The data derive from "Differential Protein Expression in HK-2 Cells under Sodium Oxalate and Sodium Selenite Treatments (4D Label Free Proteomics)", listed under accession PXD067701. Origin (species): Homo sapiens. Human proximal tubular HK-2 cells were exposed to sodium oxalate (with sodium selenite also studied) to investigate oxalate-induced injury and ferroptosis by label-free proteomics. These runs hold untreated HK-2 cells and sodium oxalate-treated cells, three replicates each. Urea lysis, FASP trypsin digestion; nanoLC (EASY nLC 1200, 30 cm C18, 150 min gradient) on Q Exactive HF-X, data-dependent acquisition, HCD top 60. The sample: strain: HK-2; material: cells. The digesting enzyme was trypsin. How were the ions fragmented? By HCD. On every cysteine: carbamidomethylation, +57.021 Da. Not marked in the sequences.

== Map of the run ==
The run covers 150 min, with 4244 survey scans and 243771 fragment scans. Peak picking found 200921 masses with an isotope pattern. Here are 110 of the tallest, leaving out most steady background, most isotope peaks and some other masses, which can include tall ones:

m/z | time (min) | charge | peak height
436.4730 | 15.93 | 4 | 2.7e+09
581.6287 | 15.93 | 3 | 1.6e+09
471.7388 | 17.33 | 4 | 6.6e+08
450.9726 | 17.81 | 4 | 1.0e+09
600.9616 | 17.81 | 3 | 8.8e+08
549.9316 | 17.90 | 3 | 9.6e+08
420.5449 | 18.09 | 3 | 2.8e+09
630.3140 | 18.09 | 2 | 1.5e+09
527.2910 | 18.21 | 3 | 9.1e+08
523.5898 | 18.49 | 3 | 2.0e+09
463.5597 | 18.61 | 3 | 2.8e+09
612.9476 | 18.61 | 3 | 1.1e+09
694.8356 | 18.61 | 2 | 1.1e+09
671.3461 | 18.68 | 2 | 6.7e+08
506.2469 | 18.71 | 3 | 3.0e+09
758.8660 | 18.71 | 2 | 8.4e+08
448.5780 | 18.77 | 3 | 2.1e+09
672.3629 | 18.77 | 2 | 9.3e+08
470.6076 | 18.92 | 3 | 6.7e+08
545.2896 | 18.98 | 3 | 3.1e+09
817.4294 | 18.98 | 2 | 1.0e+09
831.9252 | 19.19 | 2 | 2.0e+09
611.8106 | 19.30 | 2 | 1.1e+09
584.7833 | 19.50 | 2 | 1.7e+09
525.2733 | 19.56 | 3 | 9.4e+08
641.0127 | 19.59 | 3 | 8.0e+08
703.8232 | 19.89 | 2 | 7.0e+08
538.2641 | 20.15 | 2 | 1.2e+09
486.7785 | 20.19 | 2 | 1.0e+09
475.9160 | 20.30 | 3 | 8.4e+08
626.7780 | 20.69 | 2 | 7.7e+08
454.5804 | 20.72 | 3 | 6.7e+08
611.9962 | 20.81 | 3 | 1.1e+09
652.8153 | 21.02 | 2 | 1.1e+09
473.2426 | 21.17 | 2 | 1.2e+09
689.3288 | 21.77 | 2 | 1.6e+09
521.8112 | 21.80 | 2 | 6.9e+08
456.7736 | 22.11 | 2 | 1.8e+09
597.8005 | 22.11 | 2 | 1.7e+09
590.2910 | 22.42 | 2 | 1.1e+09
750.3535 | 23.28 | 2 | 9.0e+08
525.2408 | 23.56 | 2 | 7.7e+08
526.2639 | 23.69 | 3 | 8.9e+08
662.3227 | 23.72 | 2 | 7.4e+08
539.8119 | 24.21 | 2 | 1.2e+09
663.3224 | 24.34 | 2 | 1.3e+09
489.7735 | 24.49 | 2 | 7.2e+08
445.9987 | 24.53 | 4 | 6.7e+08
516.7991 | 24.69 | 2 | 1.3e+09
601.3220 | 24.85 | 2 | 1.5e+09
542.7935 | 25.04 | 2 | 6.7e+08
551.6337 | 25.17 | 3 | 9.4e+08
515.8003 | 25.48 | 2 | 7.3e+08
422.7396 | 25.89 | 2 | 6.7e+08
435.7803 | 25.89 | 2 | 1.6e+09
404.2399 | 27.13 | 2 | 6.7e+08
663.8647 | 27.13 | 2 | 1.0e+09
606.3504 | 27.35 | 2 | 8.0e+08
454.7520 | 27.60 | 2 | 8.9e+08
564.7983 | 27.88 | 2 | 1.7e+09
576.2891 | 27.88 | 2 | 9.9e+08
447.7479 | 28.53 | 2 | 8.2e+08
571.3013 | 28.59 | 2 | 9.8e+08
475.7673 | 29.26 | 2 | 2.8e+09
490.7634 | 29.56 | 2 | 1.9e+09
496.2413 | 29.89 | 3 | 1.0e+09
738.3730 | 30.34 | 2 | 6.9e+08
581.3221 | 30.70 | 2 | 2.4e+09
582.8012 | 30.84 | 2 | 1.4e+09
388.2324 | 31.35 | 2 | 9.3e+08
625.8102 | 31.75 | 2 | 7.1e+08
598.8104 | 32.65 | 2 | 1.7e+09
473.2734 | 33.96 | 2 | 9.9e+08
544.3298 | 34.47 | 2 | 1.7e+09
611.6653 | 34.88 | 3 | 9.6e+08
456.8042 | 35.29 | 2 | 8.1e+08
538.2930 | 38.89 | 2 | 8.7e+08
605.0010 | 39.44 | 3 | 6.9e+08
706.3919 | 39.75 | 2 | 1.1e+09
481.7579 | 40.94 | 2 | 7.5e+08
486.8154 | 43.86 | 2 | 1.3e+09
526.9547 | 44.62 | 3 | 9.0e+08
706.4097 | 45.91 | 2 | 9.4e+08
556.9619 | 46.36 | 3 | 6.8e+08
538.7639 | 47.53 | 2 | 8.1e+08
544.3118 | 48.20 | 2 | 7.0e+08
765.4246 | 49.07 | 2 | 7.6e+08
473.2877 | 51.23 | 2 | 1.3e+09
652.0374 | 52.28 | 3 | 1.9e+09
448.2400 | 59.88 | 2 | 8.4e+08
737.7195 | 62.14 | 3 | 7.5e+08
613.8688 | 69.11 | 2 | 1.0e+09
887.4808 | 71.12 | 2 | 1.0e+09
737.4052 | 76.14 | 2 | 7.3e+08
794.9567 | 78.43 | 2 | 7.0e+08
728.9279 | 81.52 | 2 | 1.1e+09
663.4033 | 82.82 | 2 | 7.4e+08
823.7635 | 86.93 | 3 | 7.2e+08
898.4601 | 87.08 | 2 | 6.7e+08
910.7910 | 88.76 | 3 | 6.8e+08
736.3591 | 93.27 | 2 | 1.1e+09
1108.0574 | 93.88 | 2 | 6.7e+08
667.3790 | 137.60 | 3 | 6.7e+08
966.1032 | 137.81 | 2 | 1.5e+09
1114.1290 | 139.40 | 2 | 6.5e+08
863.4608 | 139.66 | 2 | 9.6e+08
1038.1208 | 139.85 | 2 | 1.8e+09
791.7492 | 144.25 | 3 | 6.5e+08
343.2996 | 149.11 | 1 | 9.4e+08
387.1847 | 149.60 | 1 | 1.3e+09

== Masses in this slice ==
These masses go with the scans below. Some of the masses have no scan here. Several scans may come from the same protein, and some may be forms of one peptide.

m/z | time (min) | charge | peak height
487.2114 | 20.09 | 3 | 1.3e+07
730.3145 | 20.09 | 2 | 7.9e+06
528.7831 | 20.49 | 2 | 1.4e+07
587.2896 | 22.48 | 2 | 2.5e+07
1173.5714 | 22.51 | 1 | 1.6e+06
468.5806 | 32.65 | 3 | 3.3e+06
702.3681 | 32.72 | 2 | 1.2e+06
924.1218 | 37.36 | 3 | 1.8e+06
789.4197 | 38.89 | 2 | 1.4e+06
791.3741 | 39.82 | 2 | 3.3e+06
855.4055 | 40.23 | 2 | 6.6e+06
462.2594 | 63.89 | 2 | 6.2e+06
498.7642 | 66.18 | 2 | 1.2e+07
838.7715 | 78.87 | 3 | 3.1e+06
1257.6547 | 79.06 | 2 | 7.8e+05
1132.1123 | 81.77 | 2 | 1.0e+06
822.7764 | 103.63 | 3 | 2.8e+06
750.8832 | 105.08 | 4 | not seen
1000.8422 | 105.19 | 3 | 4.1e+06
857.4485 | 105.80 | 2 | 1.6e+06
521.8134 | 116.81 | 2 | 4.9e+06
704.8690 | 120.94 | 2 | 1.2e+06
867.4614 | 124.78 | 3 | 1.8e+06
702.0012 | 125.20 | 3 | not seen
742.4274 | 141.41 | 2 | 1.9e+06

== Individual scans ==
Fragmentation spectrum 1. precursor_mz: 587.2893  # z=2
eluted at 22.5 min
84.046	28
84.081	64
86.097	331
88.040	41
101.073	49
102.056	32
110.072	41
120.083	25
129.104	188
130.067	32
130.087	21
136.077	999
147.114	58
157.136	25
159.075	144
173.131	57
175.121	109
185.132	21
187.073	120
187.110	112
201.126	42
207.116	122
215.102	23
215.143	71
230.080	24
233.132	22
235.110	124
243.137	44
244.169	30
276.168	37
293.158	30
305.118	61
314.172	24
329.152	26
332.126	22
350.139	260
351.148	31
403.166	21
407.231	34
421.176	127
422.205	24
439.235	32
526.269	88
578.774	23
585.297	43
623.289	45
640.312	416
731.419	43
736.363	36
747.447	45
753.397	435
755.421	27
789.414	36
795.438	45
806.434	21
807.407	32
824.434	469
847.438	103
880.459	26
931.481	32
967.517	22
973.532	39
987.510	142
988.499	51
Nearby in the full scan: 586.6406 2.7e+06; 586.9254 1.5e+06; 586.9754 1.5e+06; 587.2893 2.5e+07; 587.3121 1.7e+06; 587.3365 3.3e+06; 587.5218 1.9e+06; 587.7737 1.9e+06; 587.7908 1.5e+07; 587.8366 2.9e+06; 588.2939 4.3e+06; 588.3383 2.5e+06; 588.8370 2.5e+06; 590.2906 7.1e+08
Suggested sequence: DAYAINSYTR, very high
From: Acetyl-CoA acetyltransferase, mitochondrial (ACAT1, P24752)
Ions assigned:
- L/I immonium, 86.097
- a1+, 88.040
- Y immonium, 136.077
- internal AI-CO, 157.136
- y1+, 175.121
- internal AI, 185.132
- b2+, 187.073
- internal AY-CO, 207.116
- internal AY, 235.110
- y2+, 276.168
- b3-H2O+, 332.126
- b3+, 350.139
- b4-H2O+, 403.166
- b4+, 421.176
- y3-NH3+, 422.205
- y3+, 439.235
- y4+, 526.269
- p-NH3++, 578.774
- y5-NH3+, 623.289
- y5+, 640.312
- y6+, 753.397
- y7-NH3+, 807.407
- y7+, 824.434

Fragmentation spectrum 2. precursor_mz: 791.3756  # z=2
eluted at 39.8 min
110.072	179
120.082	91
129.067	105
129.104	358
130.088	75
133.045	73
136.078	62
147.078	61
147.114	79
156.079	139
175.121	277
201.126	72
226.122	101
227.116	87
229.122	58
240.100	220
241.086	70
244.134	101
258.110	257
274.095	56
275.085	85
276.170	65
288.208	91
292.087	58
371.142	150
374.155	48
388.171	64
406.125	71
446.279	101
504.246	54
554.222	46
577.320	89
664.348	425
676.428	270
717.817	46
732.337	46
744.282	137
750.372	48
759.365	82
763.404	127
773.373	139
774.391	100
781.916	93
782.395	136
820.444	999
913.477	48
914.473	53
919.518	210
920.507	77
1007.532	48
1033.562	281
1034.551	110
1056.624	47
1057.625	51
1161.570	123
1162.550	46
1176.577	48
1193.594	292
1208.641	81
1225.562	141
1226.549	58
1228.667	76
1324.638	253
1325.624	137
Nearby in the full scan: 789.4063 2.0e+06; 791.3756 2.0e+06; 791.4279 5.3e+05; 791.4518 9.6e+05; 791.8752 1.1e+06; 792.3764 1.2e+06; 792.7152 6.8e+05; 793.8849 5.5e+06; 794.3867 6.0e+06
Suggested sequence: EQMCNVGVSMGLTR, very high
From: Guanine nucleotide-binding protein-like 3 (GNL3, Q9BVP2)
Ions assigned:
- C(cam) immonium, 133.045
- y1+, 175.121
- internal GVS-H2O, 226.122
- b2-H2O+, 240.100
- b2-NH3+, 241.086
- internal GVS, 244.134
- b2+, 258.110
- internal CN, 275.085
- y2+, 276.170
- b3-H2O+, 371.142
- internal CNV, 374.155
- internal MCN, 406.125
- y4+, 446.279
- y5+, 577.320
- y6+, 664.348
- b6-H2O+, 744.282
- y8+, 820.444
- y9+, 919.518
- y10+, 1033.562
- y11-NH3+, 1176.577
- y11+, 1193.594
- y12+, 1324.638

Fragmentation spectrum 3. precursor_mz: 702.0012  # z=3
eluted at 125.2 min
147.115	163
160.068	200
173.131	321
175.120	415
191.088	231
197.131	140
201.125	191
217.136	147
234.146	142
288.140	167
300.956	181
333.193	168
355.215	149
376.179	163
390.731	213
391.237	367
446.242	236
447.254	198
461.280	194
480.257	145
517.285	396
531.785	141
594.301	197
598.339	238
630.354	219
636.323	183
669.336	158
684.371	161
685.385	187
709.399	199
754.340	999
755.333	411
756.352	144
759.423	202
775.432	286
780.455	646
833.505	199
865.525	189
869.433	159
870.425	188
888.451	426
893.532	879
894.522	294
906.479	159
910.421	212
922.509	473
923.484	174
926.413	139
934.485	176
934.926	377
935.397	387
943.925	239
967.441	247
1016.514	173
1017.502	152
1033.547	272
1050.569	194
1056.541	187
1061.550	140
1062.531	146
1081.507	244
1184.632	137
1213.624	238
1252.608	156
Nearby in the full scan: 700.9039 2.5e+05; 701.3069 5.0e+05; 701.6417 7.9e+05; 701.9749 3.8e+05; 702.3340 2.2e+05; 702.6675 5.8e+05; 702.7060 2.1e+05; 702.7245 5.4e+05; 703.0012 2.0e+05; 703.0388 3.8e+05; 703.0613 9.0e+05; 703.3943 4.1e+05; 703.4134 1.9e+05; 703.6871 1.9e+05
Suggested sequence: MPFLFCNINNVCNFASR, high
From: Collagen alpha-1(IV) chain (COL4A1, P02462)
Ions assigned:
- y1+, 175.120
- y3+, 333.193
- y4+, 480.257
- y5+, 594.301
- b5+, 636.323
- y6+, 754.340
- y8+, 967.441

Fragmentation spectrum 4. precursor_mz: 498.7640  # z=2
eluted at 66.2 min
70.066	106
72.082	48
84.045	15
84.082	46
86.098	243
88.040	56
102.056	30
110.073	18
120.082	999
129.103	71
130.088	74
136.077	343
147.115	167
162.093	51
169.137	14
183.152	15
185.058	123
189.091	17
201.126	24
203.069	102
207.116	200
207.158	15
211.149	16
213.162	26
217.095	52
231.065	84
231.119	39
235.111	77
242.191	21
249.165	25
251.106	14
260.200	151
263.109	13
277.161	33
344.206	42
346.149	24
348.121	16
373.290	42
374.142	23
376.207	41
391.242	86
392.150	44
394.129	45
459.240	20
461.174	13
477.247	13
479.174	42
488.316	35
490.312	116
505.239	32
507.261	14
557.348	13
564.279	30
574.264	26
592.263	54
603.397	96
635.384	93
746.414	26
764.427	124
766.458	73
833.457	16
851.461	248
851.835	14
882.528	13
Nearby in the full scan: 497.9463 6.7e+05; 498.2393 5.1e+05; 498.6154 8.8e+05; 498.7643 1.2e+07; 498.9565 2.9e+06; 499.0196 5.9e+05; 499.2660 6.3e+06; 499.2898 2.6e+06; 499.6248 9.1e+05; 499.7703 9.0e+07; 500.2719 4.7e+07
Suggested sequence: DDYLVMLK, very high
From: RNA transcription, translation and transport factor protein (RTRAF, Q9Y224)
Ions assigned:
- V immonium, 72.082
- K-NH3 immonium, 84.082
- L/I immonium, 86.098
- a1+, 88.040
- y1-H2O+, 129.103
- y1-NH3+, 130.088
- Y immonium, 136.077
- y1+, 147.115
- a2+, 203.069
- b2+, 231.065
- y2-H2O+, 242.191
- y2+, 260.200
- internal LVM, 344.206
- y3+, 391.242
- b3+, 394.129
- y4+, 490.312
- y5+, 603.397
- y6+, 766.458

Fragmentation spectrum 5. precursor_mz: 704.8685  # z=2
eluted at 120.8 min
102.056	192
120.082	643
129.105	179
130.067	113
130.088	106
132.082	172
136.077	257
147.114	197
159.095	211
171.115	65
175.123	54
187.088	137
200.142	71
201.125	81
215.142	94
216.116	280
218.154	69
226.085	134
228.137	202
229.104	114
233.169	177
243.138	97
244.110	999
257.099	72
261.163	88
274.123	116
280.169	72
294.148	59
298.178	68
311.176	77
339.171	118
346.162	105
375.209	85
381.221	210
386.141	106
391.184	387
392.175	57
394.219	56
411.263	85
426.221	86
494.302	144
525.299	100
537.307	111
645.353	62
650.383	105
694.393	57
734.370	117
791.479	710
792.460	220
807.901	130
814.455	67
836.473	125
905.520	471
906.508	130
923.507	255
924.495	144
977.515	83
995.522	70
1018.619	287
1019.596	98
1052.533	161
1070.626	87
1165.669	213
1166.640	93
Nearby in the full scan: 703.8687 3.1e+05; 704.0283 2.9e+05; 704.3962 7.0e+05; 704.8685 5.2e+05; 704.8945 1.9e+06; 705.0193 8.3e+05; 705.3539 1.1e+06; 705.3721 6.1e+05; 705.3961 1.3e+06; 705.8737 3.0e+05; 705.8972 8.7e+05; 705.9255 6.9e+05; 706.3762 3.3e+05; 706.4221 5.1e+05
Suggested sequence: ENLESWLNYLK, very high
From: Guanine nucleotide-binding protein-like 3 (GNL3, Q9BVP2)
Ions assigned:
- a1+, 102.056
- y1-H2O+, 129.105
- y1-NH3+, 130.088
- Y immonium, 136.077
- y1+, 147.114
- W immonium, 159.095
- b2-H2O+, 226.085
- b3-H2O+, 339.171
- y4+, 537.307
- y5+, 650.383
- y6+, 836.473
- y7+, 923.507

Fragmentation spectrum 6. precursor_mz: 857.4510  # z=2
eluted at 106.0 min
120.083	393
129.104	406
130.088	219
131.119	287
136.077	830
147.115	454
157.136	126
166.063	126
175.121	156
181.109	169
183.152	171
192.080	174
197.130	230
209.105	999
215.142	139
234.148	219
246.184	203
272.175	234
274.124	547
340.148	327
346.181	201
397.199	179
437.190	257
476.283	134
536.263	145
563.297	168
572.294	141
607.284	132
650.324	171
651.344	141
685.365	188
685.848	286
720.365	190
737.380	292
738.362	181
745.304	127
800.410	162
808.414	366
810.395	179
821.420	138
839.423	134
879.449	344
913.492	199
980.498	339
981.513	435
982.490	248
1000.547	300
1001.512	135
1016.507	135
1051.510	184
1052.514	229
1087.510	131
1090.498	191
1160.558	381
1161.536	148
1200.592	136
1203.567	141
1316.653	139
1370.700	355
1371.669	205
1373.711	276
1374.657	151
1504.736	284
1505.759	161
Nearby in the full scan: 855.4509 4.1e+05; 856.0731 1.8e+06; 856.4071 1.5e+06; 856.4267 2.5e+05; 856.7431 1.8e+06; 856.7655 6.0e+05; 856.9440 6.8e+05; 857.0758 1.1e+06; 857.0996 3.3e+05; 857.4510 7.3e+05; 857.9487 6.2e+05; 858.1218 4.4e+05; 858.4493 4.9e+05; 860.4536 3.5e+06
Suggested sequence: ITEPLCSLDINWPR, very high
From: Lethal(2) giant larvae protein homolog 1 (LLGL1, Q15334)
Ions assigned:
- y1+, 175.121
- b2-H2O+, 197.130
- b2+, 215.142
- y2+, 272.175
- y4+, 572.294
- y5+, 685.365
- y11++, 685.848
- y6+, 800.410
- y7+, 913.492
- y9+, 1160.558
- y11+, 1370.700

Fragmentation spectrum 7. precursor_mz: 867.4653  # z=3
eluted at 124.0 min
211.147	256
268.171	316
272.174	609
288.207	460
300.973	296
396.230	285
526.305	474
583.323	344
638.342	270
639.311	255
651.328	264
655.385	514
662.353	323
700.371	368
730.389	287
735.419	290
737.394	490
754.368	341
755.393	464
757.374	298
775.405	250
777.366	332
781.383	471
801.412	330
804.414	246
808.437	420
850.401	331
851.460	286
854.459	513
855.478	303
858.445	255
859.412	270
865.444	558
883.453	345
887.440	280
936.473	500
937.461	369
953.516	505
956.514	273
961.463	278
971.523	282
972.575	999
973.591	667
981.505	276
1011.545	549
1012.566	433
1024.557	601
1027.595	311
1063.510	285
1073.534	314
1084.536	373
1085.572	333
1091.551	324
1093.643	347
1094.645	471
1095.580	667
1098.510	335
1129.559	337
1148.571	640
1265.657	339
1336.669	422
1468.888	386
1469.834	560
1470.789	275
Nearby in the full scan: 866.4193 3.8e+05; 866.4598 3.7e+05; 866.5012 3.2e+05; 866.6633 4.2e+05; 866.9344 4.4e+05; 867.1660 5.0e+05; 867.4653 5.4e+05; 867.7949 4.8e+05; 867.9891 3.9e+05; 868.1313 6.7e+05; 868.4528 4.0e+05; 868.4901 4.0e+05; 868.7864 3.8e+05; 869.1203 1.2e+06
Suggested sequence: GLPGLQGVIGFPGMQGPEGPQGPPGQK, high
From: Collagen alpha-1(IV) chain (COL4A1, P02462)
Ions assigned:
- y5+, 526.305
- y6+, 583.323
- y16++, 781.383
- y8+, 808.437
- y9+, 865.444
- y11-H2O+, 1073.534
- y11+, 1091.551
- y23-H2O++, 1129.559
- y12+, 1148.571

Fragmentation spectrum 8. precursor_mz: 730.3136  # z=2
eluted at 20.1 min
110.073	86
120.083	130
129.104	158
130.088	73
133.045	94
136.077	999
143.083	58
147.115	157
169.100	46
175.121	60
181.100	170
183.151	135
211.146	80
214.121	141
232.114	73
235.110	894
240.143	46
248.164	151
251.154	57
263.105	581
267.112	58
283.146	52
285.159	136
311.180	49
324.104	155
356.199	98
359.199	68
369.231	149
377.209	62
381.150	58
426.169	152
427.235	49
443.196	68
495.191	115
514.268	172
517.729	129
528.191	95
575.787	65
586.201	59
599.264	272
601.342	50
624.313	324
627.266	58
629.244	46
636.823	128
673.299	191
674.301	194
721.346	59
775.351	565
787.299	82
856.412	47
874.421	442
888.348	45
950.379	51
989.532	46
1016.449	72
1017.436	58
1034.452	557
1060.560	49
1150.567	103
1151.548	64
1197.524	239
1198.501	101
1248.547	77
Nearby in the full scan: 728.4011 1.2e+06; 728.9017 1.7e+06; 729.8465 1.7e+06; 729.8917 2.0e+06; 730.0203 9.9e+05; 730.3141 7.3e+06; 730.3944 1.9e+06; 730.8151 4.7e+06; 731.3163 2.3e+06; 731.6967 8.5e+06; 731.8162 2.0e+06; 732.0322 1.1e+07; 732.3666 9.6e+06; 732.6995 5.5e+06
Suggested sequence: DFYCVTCHETK, very high
From: Isoform 1 of Four and a half LIM domains protein 1 (FHL1, Q13642-1) (or a close relative)
Ions assigned:
- H immonium, 110.073
- F immonium, 120.083
- y1-H2O+, 129.104
- y1-NH3+, 130.088
- C(cam) immonium, 133.045
- Y immonium, 136.077
- y1+, 147.115
- a2+, 235.110
- y2+, 248.164
- b2+, 263.105
- internal HE, 267.112
- internal YC, 324.104
- y3-H2O+, 359.199
- y3+, 377.209
- b3+, 426.169
- y4+, 514.268
- y8++, 517.729
- internal TCHE, 528.191
- b4+, 586.201
- y9++, 599.264
- y5+, 674.301
- y6+, 775.351
- y7-H2O+, 856.412
- y7+, 874.421
- y8-H2O+, 1016.449
- y8-NH3+, 1017.436
- y8+, 1034.452
- y9+, 1197.524

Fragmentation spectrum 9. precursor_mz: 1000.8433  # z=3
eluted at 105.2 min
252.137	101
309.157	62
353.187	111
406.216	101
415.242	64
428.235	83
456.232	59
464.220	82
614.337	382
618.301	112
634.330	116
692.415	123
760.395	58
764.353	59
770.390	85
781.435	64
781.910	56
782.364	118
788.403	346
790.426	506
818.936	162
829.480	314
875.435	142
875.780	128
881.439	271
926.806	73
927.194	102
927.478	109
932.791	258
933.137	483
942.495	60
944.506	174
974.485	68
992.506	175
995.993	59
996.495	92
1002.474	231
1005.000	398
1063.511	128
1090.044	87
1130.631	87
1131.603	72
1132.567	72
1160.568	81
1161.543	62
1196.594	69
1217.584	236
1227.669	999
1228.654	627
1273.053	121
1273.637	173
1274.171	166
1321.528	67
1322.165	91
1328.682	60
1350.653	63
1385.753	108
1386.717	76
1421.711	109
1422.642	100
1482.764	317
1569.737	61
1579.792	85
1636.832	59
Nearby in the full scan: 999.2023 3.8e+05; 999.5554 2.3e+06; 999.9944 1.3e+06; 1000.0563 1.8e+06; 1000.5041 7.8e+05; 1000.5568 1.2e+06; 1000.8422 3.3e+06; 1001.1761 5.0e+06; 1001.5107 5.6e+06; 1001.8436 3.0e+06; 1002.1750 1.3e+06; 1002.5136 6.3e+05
Suggested sequence: GFPGPPGPDGLPGSMGPPGTPSVDHGFLVTR, high
From: Collagen alpha-1(IV) chain (COL4A1, P02462)
Ions assigned:
- internal PGP, 252.137
- internal GPPG, 309.157
- internal PPGT, 353.187
- internal PGPPG, 406.216
- y7++, 415.242
- a5+, 428.235
- b5+, 456.232
- internal PPGPD, 464.220
- y11++, 614.337
- y6+, 692.415
- y15-NH3++, 781.910
- y15++, 790.426
- y16++, 818.936
- y7+, 829.480
- y17-H2O++, 875.435
- y8-NH3+, 927.478
- y8+, 944.506
- b11-H2O+, 974.485
- b11+, 992.506
- y20-H2O++, 995.993
- y20-NH3++, 996.495
- y20++, 1005.000
- y22++, 1090.044
- y11+, 1227.669
- y12+, 1328.682
- y13+, 1385.753
- y14+, 1482.764
- y15+, 1579.792
- y16+, 1636.832

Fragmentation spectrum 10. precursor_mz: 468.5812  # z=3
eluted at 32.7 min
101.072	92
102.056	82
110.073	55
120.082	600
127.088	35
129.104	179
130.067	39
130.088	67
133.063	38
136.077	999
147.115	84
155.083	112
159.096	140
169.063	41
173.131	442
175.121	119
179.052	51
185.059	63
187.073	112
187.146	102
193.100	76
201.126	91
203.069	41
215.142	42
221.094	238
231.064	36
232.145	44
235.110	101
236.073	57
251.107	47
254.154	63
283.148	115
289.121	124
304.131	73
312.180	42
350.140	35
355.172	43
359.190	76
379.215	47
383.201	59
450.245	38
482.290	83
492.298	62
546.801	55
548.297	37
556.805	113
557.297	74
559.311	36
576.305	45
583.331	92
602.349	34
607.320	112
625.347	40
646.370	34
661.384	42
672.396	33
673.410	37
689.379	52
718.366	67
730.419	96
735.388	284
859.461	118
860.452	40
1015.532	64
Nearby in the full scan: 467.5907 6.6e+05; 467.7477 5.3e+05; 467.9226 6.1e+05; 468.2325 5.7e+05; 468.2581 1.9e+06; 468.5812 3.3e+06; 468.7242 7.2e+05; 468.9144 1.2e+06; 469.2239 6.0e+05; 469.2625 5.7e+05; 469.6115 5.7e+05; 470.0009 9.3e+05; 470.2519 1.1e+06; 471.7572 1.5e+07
Suggested sequence: YGAPGVEFTGLHR, high
From: Lethal(2) giant larvae protein homolog 1 (LLGL1, Q15334)
Ions assigned:
- E immonium, 102.056
- H immonium, 110.073
- F immonium, 120.082
- Y immonium, 136.077
- y1+, 175.121
- a2+, 193.100
- b2+, 221.094
- internal PGV, 254.154
- y2+, 312.180
- y4+, 482.290
- y10-NH3++, 548.297
- y10++, 556.805
- y5+, 583.331
- y6+, 730.419
- y7+, 859.461
- y9+, 1015.532

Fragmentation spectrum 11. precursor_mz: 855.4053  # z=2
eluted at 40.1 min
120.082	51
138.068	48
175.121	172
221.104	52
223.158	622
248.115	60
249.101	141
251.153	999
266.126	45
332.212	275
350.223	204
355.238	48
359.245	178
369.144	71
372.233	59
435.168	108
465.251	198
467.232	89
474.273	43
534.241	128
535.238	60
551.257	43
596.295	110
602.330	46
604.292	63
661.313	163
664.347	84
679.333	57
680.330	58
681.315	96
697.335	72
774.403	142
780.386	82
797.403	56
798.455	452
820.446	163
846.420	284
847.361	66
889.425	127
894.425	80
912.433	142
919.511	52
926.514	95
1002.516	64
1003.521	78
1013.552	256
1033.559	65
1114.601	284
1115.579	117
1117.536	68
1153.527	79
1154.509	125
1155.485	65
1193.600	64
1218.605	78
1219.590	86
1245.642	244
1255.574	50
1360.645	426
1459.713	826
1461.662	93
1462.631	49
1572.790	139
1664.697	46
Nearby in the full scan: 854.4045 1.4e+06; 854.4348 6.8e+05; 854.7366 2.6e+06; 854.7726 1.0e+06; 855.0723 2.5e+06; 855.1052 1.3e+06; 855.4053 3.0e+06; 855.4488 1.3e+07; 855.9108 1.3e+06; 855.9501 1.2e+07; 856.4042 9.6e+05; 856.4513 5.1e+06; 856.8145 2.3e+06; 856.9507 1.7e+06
Against scan 2, this peptide measures about 128.06 Da heavier. Recurring here: scan 2's y1+, y6+, y8+, y9+, y10+ and y11+.
Suggested sequence: QEQMCNVGVSMGLTR, high
From: Guanine nucleotide-binding protein-like 3 (GNL3, Q9BVP2)
Ions assigned:
- y1+, 175.121
- b3-NH3+, 369.144
- y3-NH3+, 372.233
- y6+, 664.347
- y8+, 820.446
- y9+, 919.511
- y10+, 1033.559
- y11+, 1193.600

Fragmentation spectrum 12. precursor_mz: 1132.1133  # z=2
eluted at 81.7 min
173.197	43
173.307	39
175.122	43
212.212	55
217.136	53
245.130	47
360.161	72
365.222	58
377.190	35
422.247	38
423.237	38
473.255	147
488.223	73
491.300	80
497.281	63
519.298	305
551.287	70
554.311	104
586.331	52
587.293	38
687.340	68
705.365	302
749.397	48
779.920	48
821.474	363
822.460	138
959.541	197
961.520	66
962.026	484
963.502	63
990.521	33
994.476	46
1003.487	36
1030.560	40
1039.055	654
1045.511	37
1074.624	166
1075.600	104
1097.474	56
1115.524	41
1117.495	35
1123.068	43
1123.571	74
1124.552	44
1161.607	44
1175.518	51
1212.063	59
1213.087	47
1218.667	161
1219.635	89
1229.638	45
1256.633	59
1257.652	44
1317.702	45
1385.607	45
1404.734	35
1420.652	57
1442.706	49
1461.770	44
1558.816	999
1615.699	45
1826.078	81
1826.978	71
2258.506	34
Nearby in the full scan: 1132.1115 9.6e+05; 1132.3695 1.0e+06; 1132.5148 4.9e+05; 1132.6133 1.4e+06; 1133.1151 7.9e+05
Suggested sequence: GEPGPPGLPGSVGSPGVPGIGPPGAR, very high
From: Collagen alpha-1(IV) chain (COL4A1, P02462)
Ions assigned:
- y1+, 175.122
- y5+, 497.281
- y6+, 554.311
- b8-H2O+, 687.340
- b8+, 705.365
- y18++, 779.920
- y9+, 821.474
- y22++, 962.026
- y23++, 990.521
- y24-NH3++, 1030.560
- y24++, 1039.055
- b12+, 1045.511
- y12+, 1074.624
- p-H2O++, 1123.068
- p-NH3++, 1123.571
- y14+, 1218.667
- y15+, 1317.702
- y16+, 1404.734
- b17+, 1442.706
- y17+, 1461.770
- y18+, 1558.816

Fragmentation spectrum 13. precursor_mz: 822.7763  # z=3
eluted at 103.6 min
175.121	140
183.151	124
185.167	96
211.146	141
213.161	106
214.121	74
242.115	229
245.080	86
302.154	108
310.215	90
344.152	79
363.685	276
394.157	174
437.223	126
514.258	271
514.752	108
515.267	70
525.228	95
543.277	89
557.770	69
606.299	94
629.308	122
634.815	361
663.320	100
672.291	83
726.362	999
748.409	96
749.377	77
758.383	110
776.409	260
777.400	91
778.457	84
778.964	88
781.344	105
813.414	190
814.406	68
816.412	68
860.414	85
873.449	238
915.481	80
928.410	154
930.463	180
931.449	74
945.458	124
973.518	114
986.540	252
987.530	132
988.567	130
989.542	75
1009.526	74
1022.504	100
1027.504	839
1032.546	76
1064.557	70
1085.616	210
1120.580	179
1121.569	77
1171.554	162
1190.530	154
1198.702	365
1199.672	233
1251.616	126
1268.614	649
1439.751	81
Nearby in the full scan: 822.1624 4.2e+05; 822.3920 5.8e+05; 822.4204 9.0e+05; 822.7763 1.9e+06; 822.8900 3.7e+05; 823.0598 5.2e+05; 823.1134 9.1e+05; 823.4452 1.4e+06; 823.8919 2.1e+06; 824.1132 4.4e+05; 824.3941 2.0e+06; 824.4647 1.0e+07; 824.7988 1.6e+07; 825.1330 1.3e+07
Suggested sequence: IVPLPGPPGAEGLPGSPGFPGPQGDR, high
From: Collagen alpha-1(IV) chain (COL4A1, P02462)
Ions assigned:
- y1+, 175.121
- internal PL-CO, 183.151
- a2+, 185.167
- internal PL, 211.146
- b2+, 213.161
- internal PGS, 242.115
- internal PGF, 302.154
- b3+, 310.215
- y7++, 363.685
- y8++, 437.223
- y10++, 514.258
- y11++, 557.770
- y6+, 629.308
- y13++, 634.815
- y7+, 726.362
- y9+, 930.463
- y20++, 945.458
- y22++, 1022.504
- y10+, 1027.504
- b12+, 1085.616
- y12+, 1171.554
- b13+, 1198.702
- y13+, 1268.614

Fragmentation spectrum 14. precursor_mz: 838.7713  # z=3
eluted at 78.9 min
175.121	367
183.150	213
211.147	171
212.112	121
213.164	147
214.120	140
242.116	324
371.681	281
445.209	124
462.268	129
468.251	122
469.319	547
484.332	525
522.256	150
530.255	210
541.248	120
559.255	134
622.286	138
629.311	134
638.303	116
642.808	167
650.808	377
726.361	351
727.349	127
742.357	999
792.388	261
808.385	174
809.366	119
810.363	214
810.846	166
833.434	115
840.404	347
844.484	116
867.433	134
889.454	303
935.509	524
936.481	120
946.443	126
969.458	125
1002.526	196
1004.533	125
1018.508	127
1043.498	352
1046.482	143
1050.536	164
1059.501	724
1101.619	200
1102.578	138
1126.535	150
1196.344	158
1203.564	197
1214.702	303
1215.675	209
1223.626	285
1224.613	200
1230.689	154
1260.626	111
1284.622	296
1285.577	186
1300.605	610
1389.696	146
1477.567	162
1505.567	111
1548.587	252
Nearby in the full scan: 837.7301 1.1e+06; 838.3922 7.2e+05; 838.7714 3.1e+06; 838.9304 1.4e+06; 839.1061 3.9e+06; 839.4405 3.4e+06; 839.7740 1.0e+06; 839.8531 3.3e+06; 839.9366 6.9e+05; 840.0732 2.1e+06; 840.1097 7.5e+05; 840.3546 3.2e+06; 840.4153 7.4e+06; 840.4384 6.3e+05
Suggested sequence: IVPLPGPP(+15.99)GAEGLPGSP(+15.99)GFP(+15.99)GPQGDR, very low; else IVPLPGPP(+15.99)GAEGLP(+15.99)GSPGFP(+15.99)GPQGDR, very low
From: Collagen alpha-1(IV) chain (COL4A1, P02462), if the peptide is right
Ions assigned for the first candidate:
- y1+, 175.121
- b2+, 213.164
- internal P(+15.99)GA, 242.116
- y7++, 371.681
- y8++, 445.209
- y10++, 530.255
- internal PGSP(+15.99)GF, 559.255
- y6+, 629.311
- y13++, 650.808
- y15-NH3++, 727.349
- y7+, 742.357
- b9+, 844.484
- y9+, 946.443
- y20++, 969.458
- y22++, 1046.482
- y10+, 1059.501
- b12+, 1101.619
- y12+, 1203.564
- b13+, 1214.702
- y13+, 1300.605

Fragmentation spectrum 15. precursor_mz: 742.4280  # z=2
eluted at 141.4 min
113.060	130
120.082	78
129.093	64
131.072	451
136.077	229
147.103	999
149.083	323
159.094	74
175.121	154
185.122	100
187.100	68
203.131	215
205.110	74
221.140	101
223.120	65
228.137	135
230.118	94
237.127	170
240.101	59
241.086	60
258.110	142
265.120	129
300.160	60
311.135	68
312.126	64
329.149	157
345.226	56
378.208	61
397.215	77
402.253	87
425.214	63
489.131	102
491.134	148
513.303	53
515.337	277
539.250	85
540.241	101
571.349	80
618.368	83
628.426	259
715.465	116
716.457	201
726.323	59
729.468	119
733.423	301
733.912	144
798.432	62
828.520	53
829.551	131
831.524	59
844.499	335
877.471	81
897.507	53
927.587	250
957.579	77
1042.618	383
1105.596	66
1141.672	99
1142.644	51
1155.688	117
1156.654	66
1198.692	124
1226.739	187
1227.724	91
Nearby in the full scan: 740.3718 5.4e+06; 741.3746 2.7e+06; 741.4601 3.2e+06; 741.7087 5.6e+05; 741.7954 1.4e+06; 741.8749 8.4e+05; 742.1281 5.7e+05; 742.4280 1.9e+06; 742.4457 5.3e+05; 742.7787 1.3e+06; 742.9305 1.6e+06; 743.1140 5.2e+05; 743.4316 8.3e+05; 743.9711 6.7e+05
Suggested sequence: QEAIDWLLGLAVR, very high
From: RNA transcription, translation and transport factor protein (RTRAF, Q9Y224)
Ions assigned:
- W immonium, 159.094
- y1+, 175.121
- a2+, 230.118
- b2-H2O+, 240.101
- b2-NH3+, 241.086
- b2+, 258.110
- internal AID, 300.160
- b3-H2O+, 311.135
- b3-NH3+, 312.126
- b3+, 329.149
- y3+, 345.226
- b4-NH3+, 425.214
- y9-NH3++, 513.303
- y5+, 515.337
- b5-H2O+, 539.250
- b5-NH3+, 540.241
- y6+, 628.426
- b6-NH3+, 726.323
- p-H2O++, 733.423
- p-NH3++, 733.912
- y8+, 927.587
- y9+, 1042.618
- y10+, 1155.688
- y11+, 1226.739

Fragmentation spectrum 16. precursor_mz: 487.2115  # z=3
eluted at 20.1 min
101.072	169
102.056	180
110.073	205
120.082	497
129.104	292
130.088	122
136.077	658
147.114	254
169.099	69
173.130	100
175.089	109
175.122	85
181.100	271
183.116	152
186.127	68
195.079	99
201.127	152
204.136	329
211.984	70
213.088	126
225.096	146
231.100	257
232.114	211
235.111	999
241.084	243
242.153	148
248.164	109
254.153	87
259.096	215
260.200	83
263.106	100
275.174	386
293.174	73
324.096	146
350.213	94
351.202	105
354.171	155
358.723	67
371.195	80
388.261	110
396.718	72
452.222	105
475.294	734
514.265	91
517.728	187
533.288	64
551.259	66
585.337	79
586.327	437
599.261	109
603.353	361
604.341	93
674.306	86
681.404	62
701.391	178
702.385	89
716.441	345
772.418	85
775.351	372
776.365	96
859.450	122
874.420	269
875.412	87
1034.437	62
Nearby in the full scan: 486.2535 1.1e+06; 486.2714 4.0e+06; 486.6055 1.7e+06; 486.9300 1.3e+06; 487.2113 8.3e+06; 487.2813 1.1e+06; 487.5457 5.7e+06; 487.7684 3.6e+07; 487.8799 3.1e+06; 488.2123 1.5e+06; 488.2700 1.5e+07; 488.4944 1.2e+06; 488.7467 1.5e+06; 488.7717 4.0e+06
Same neutral mass as scan 8, at another charge and at about the same time. Shared peaks include that scan's y2+, y4+, y5+, y6+, y7+, y8+, y8++ and y9++.
Suggested sequence: DFYCVTCHETK, very high
From: Isoform 1 of Four and a half LIM domains protein 1 (FHL1, Q13642-1) (or a close relative)
Ions assigned:
- E immonium, 102.056
- H immonium, 110.073
- F immonium, 120.082
- y1-H2O+, 129.104
- y1-NH3+, 130.088
- Y immonium, 136.077
- y1+, 147.114
- a2+, 235.111
- y2+, 248.164
- b2+, 263.106
- y4+, 514.265
- y8++, 517.728
- y9++, 599.261
- y5+, 674.306
- y6+, 775.351
- y7+, 874.420
- y8+, 1034.437

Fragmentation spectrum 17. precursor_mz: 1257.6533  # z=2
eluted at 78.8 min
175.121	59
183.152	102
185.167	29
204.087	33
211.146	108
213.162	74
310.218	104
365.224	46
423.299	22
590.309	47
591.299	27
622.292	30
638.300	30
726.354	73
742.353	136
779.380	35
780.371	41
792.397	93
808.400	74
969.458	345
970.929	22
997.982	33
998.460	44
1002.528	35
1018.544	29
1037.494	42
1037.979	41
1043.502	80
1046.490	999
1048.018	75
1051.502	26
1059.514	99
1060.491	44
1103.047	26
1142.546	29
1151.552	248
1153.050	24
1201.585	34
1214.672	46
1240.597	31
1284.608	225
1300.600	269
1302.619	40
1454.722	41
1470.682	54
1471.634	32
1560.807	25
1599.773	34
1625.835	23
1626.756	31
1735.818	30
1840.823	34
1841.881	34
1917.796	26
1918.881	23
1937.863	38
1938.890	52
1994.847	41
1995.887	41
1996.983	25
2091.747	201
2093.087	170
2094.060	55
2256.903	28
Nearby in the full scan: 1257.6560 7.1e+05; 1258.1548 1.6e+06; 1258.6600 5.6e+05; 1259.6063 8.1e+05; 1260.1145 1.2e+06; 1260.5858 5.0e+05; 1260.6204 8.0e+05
Suggested sequence: IVPLPGPP(+15.99)GAEGLP(+15.99)GSPGFP(+15.99)GPQGDR, very low
From: Collagen alpha-1(IV) chain (COL4A1, P02462), if the peptide is right
Ions assigned:
- y1+, 175.121
- internal PL-CO, 183.152
- a2+, 185.167
- internal PL, 211.146
- b2+, 213.162
- b3+, 310.218
- internal PLPG, 365.224
- b4+, 423.299
- y7+, 742.353
- y20++, 969.458
- y21++, 997.982
- y22-H2O++, 1037.494
- y22-NH3++, 1037.979
- y10+, 1043.502
- y22++, 1046.490
- y23++, 1103.047
- y24-H2O++, 1142.546
- y24++, 1151.552
- b13+, 1214.672
- y13+, 1300.600
- y15+, 1470.682
- y16+, 1599.773
- b18+, 1625.835
- y19+, 1840.823
- y20+, 1937.863

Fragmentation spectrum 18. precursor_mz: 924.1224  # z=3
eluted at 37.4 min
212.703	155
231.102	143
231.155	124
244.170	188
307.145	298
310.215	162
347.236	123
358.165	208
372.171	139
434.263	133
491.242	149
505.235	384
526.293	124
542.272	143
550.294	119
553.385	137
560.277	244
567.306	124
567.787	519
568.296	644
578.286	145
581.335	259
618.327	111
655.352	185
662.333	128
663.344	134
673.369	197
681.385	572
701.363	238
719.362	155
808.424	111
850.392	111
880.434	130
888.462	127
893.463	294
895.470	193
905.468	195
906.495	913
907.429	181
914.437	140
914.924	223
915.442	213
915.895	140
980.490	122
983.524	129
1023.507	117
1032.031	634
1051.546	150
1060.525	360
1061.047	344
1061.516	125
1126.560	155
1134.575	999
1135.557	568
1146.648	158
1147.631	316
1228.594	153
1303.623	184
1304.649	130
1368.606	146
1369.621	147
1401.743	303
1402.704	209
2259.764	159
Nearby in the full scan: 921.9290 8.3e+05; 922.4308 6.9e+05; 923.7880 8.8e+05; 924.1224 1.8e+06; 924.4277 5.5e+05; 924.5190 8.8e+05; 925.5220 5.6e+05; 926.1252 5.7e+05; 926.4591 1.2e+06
Suggested sequence: GEQGFMGPPGPQGQPGLPGSPGHATEGPK as its M+1 isotope, high
From: Collagen alpha-1(IV) chain (COL4A1, P02462)
Ions assigned:
- y2+, 244.170
- y12++, 567.787
- y15++, 701.363
- y9+, 893.463
- y10+, 980.490
- y22-NH3++, 1023.507
- y22++, 1032.031
- y23-H2O++, 1051.546
- y23++, 1060.525
- y12+, 1134.575
- b28-NH3++, 1303.623
- y14+, 1304.649
- b14+, 1368.606
- y15+, 1401.743

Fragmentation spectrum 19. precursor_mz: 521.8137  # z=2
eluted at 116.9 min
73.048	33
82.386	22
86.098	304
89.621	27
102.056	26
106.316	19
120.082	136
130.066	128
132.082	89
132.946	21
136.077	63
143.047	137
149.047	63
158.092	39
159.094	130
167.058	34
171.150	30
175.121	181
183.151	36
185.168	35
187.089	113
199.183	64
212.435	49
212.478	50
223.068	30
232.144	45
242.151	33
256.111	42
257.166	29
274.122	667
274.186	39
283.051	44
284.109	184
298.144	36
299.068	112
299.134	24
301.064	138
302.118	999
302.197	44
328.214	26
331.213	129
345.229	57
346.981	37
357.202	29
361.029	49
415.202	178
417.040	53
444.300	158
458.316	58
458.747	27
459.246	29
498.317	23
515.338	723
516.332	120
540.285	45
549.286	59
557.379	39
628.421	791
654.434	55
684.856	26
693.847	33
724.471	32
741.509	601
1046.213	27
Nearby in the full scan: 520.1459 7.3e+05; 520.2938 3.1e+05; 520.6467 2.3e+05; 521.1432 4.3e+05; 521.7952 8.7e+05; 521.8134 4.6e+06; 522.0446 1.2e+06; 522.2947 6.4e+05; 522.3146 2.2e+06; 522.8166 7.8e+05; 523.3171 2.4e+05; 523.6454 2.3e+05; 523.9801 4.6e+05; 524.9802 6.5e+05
Against scan 15, the neutral mass is about 441.23 Da lighter. Recurring here: that scan's y1+, y3+, y5+ and y6+.
Suggested sequence: DWLLGLAVR, very high
From: RNA transcription, translation and transport factor protein (RTRAF, Q9Y224)
Ions assigned:
- L/I immonium, 86.098
- W immonium, 159.094
- y1+, 175.121
- internal GLA, 242.151
- y2-NH3+, 257.166
- a2+, 274.122
- b2-H2O+, 284.109
- b2+, 302.118
- y3+, 345.229
- b3+, 415.202
- y4+, 458.316
- y5+, 515.338
- y6+, 628.421
- y7+, 741.509

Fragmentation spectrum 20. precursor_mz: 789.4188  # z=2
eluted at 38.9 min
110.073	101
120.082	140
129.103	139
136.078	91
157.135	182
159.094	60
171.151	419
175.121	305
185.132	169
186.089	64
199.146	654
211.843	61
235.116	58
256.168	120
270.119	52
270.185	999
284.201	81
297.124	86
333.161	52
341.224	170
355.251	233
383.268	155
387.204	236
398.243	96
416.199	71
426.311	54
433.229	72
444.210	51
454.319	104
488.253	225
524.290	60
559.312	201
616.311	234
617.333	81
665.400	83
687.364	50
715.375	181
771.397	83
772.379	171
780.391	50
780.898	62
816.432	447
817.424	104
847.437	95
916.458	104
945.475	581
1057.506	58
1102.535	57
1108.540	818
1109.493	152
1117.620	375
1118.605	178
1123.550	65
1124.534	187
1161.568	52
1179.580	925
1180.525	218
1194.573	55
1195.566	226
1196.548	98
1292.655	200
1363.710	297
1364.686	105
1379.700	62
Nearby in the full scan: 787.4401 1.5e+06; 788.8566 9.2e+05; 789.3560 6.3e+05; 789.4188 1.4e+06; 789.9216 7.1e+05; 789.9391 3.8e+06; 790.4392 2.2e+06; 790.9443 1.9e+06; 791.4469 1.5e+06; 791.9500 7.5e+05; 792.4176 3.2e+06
Suggested sequence: GQAGFPGGPGSPGLPGPK, low
From: Collagen alpha-1(IV) chain (COL4A1, P02462), if the peptide is right
Ions assigned:
- F immonium, 120.082
- y1-H2O+, 129.103
- b2+, 186.089
- b4-NH3+, 297.124
- y4+, 398.243
- y13++, 559.312
- y7+, 665.400
- p-H2O++, 780.391
- p-NH3++, 780.898
- y13+, 1117.620

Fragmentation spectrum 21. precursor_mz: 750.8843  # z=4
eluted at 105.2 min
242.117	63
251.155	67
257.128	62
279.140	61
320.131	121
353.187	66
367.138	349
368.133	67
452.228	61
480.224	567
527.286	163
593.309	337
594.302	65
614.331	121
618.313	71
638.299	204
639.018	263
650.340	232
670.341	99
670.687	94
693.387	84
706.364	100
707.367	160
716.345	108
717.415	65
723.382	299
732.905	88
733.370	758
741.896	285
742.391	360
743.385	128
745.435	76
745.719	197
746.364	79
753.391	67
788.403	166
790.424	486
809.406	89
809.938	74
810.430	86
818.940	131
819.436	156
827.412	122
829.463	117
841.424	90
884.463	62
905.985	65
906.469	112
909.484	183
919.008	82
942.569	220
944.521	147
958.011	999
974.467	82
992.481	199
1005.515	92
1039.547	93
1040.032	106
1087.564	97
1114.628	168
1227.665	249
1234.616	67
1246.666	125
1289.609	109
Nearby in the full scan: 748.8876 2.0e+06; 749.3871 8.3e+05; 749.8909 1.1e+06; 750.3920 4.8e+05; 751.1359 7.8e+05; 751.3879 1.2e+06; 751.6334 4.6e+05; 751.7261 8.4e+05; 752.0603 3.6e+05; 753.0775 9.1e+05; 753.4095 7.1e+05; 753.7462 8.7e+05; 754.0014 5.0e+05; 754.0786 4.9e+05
The same neutral mass as scan 9, in a different charge state and at about the same time. Shared peaks include scan 9's y7+, y8+, y11+, y11++, y15++ and y16++.
Suggested sequence: GFPGPPGPDGLPGSMGPPGTPSVDHGFLVTR, low
From: Collagen alpha-1(IV) chain (COL4A1, P02462), if the peptide is right
Ions assigned:
- internal PGS, 242.117
- internal PPGT, 353.187
- y15+++, 527.286
- y11++, 614.331
- y20+++, 670.341
- b8+, 707.367
- y14-H2O++, 732.905
- y14-NH3++, 733.370
- y14++, 741.896
- y14++ isotope, 742.391
- p-H2O++++, 746.364
- y15++, 790.424
- y16-H2O++, 809.938
- y16-NH3++, 810.430
- y16++, 818.940
- y16++ isotope, 819.436
- y7+, 829.463
- y17++, 884.463
- y8+, 944.521
- b11-H2O+, 974.467
- b11+, 992.481
- y11+, 1227.665

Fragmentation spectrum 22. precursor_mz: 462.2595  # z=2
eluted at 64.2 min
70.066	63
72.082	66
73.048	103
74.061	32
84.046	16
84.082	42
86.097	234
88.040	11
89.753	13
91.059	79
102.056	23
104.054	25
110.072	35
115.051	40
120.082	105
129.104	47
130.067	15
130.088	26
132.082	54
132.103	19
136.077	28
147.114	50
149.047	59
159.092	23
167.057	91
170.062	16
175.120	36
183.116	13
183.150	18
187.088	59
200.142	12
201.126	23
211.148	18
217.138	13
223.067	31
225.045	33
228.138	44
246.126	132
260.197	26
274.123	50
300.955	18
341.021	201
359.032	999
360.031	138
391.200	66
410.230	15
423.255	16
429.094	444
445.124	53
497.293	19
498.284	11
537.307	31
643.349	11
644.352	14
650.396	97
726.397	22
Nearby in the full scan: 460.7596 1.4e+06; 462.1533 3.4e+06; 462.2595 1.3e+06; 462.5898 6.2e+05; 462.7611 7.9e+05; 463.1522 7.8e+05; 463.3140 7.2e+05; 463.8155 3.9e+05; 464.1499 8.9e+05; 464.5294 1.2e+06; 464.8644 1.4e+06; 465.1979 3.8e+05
Relative to scan 5, this peptide measures about 485.22 Da lighter. Recurring here: scan 5's y1+, y4+ and y5+.
Suggested sequence: SWLNYLK, moderate
From: Guanine nucleotide-binding protein-like 3 (GNL3, Q9BVP2), if the peptide is right
Ions assigned:
- K-NH3 immonium, 84.082
- L/I immonium, 86.097
- y1-H2O+, 129.104
- y1-NH3+, 130.088
- Y immonium, 136.077
- y1+, 147.114
- W immonium, 159.092
- a2+, 246.126
- y2+, 260.197
- b2+, 274.123
- y6-NH3++, 410.230
- y3+, 423.255
- y4+, 537.307
- y5+, 650.396

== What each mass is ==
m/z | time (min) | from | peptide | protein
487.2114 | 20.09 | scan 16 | DFYCVTCHETK | FHL1 (or a close relative)
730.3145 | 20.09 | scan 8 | DFYCVTCHETK | FHL1 (or a close relative)
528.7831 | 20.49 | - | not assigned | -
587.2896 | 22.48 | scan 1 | DAYAINSYTR | ACAT1
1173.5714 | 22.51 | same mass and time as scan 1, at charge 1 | DAYAINSYTR | ACAT1
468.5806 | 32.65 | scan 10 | YGAPGVEFTGLHR | LLGL1
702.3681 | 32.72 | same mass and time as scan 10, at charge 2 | YGAPGVEFTGLHR | LLGL1
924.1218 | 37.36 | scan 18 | GEQGFMGPPGPQGQPGLPGSPGHATEGPK as its M+1 isotope | COL4A1
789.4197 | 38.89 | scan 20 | GQAGFPGGPGSPGLPGPK (uncertain) | COL4A1, if the peptide is right
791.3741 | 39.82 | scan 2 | EQMCNVGVSMGLTR | GNL3
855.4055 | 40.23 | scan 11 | QEQMCNVGVSMGLTR | GNL3
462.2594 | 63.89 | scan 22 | SWLNYLK (uncertain) | GNL3, if the peptide is right
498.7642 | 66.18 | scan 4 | DDYLVMLK | RTRAF
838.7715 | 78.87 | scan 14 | IVPLPGPP(+15.99)GAEGLPGSP(+15.99)GFP(+15.99)GPQGDR (only a guess) | COL4A1, if the peptide is right
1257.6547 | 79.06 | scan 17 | IVPLPGPP(+15.99)GAEGLP(+15.99)GSPGFP(+15.99)GPQGDR (only a guess) | COL4A1, if the peptide is right
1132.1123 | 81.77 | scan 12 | GEPGPPGLPGSVGSPGVPGIGPPGAR | COL4A1
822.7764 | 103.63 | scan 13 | IVPLPGPPGAEGLPGSPGFPGPQGDR | COL4A1
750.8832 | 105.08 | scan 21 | GFPGPPGPDGLPGSMGPPGTPSVDHGFLVTR (uncertain) | COL4A1, if the peptide is right
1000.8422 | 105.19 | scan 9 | GFPGPPGPDGLPGSMGPPGTPSVDHGFLVTR | COL4A1
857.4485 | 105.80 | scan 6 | ITEPLCSLDINWPR | LLGL1
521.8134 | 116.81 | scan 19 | DWLLGLAVR | RTRAF
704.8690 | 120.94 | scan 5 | ENLESWLNYLK | GNL3
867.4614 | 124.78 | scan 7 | GLPGLQGVIGFPGMQGPEGPQGPPGQK | COL4A1
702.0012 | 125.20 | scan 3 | MPFLFCNINNVCNFASR | COL4A1
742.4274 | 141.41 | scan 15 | QEAIDWLLGLAVR | RTRAF

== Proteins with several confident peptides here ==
- Scans 2, 5 and 11: 3 peptides of Guanine nucleotide-binding protein-like 3 (GNL3, Q9BVP2). These scans cover residues 186-196 and 276-290 of its 549 residues. Scan 22 may belong here too.
- Scans 3, 7, 9, 12, 13 and 18: 6 peptides of Collagen alpha-1(IV) chain (COL4A1, P02462). These scans cover residues 52-78, 641-666, 782-807, 1207-1235, 1420-1450 and 1500-1516 of its 1669 residues. Scans 14, 17, 20 and 21 may belong here too.
- Scans 4, 15 and 19: 3 peptides of RNA transcription, translation and transport factor protein (RTRAF, Q9Y224). These scans cover residues 77-89 and 147-154 of its 244 residues.
- Scans 6 and 10: 2 peptides of Lethal(2) giant larvae protein homolog 1 (LLGL1, Q15334). These scans cover residues 61-73 and 942-955 of its 1064 residues.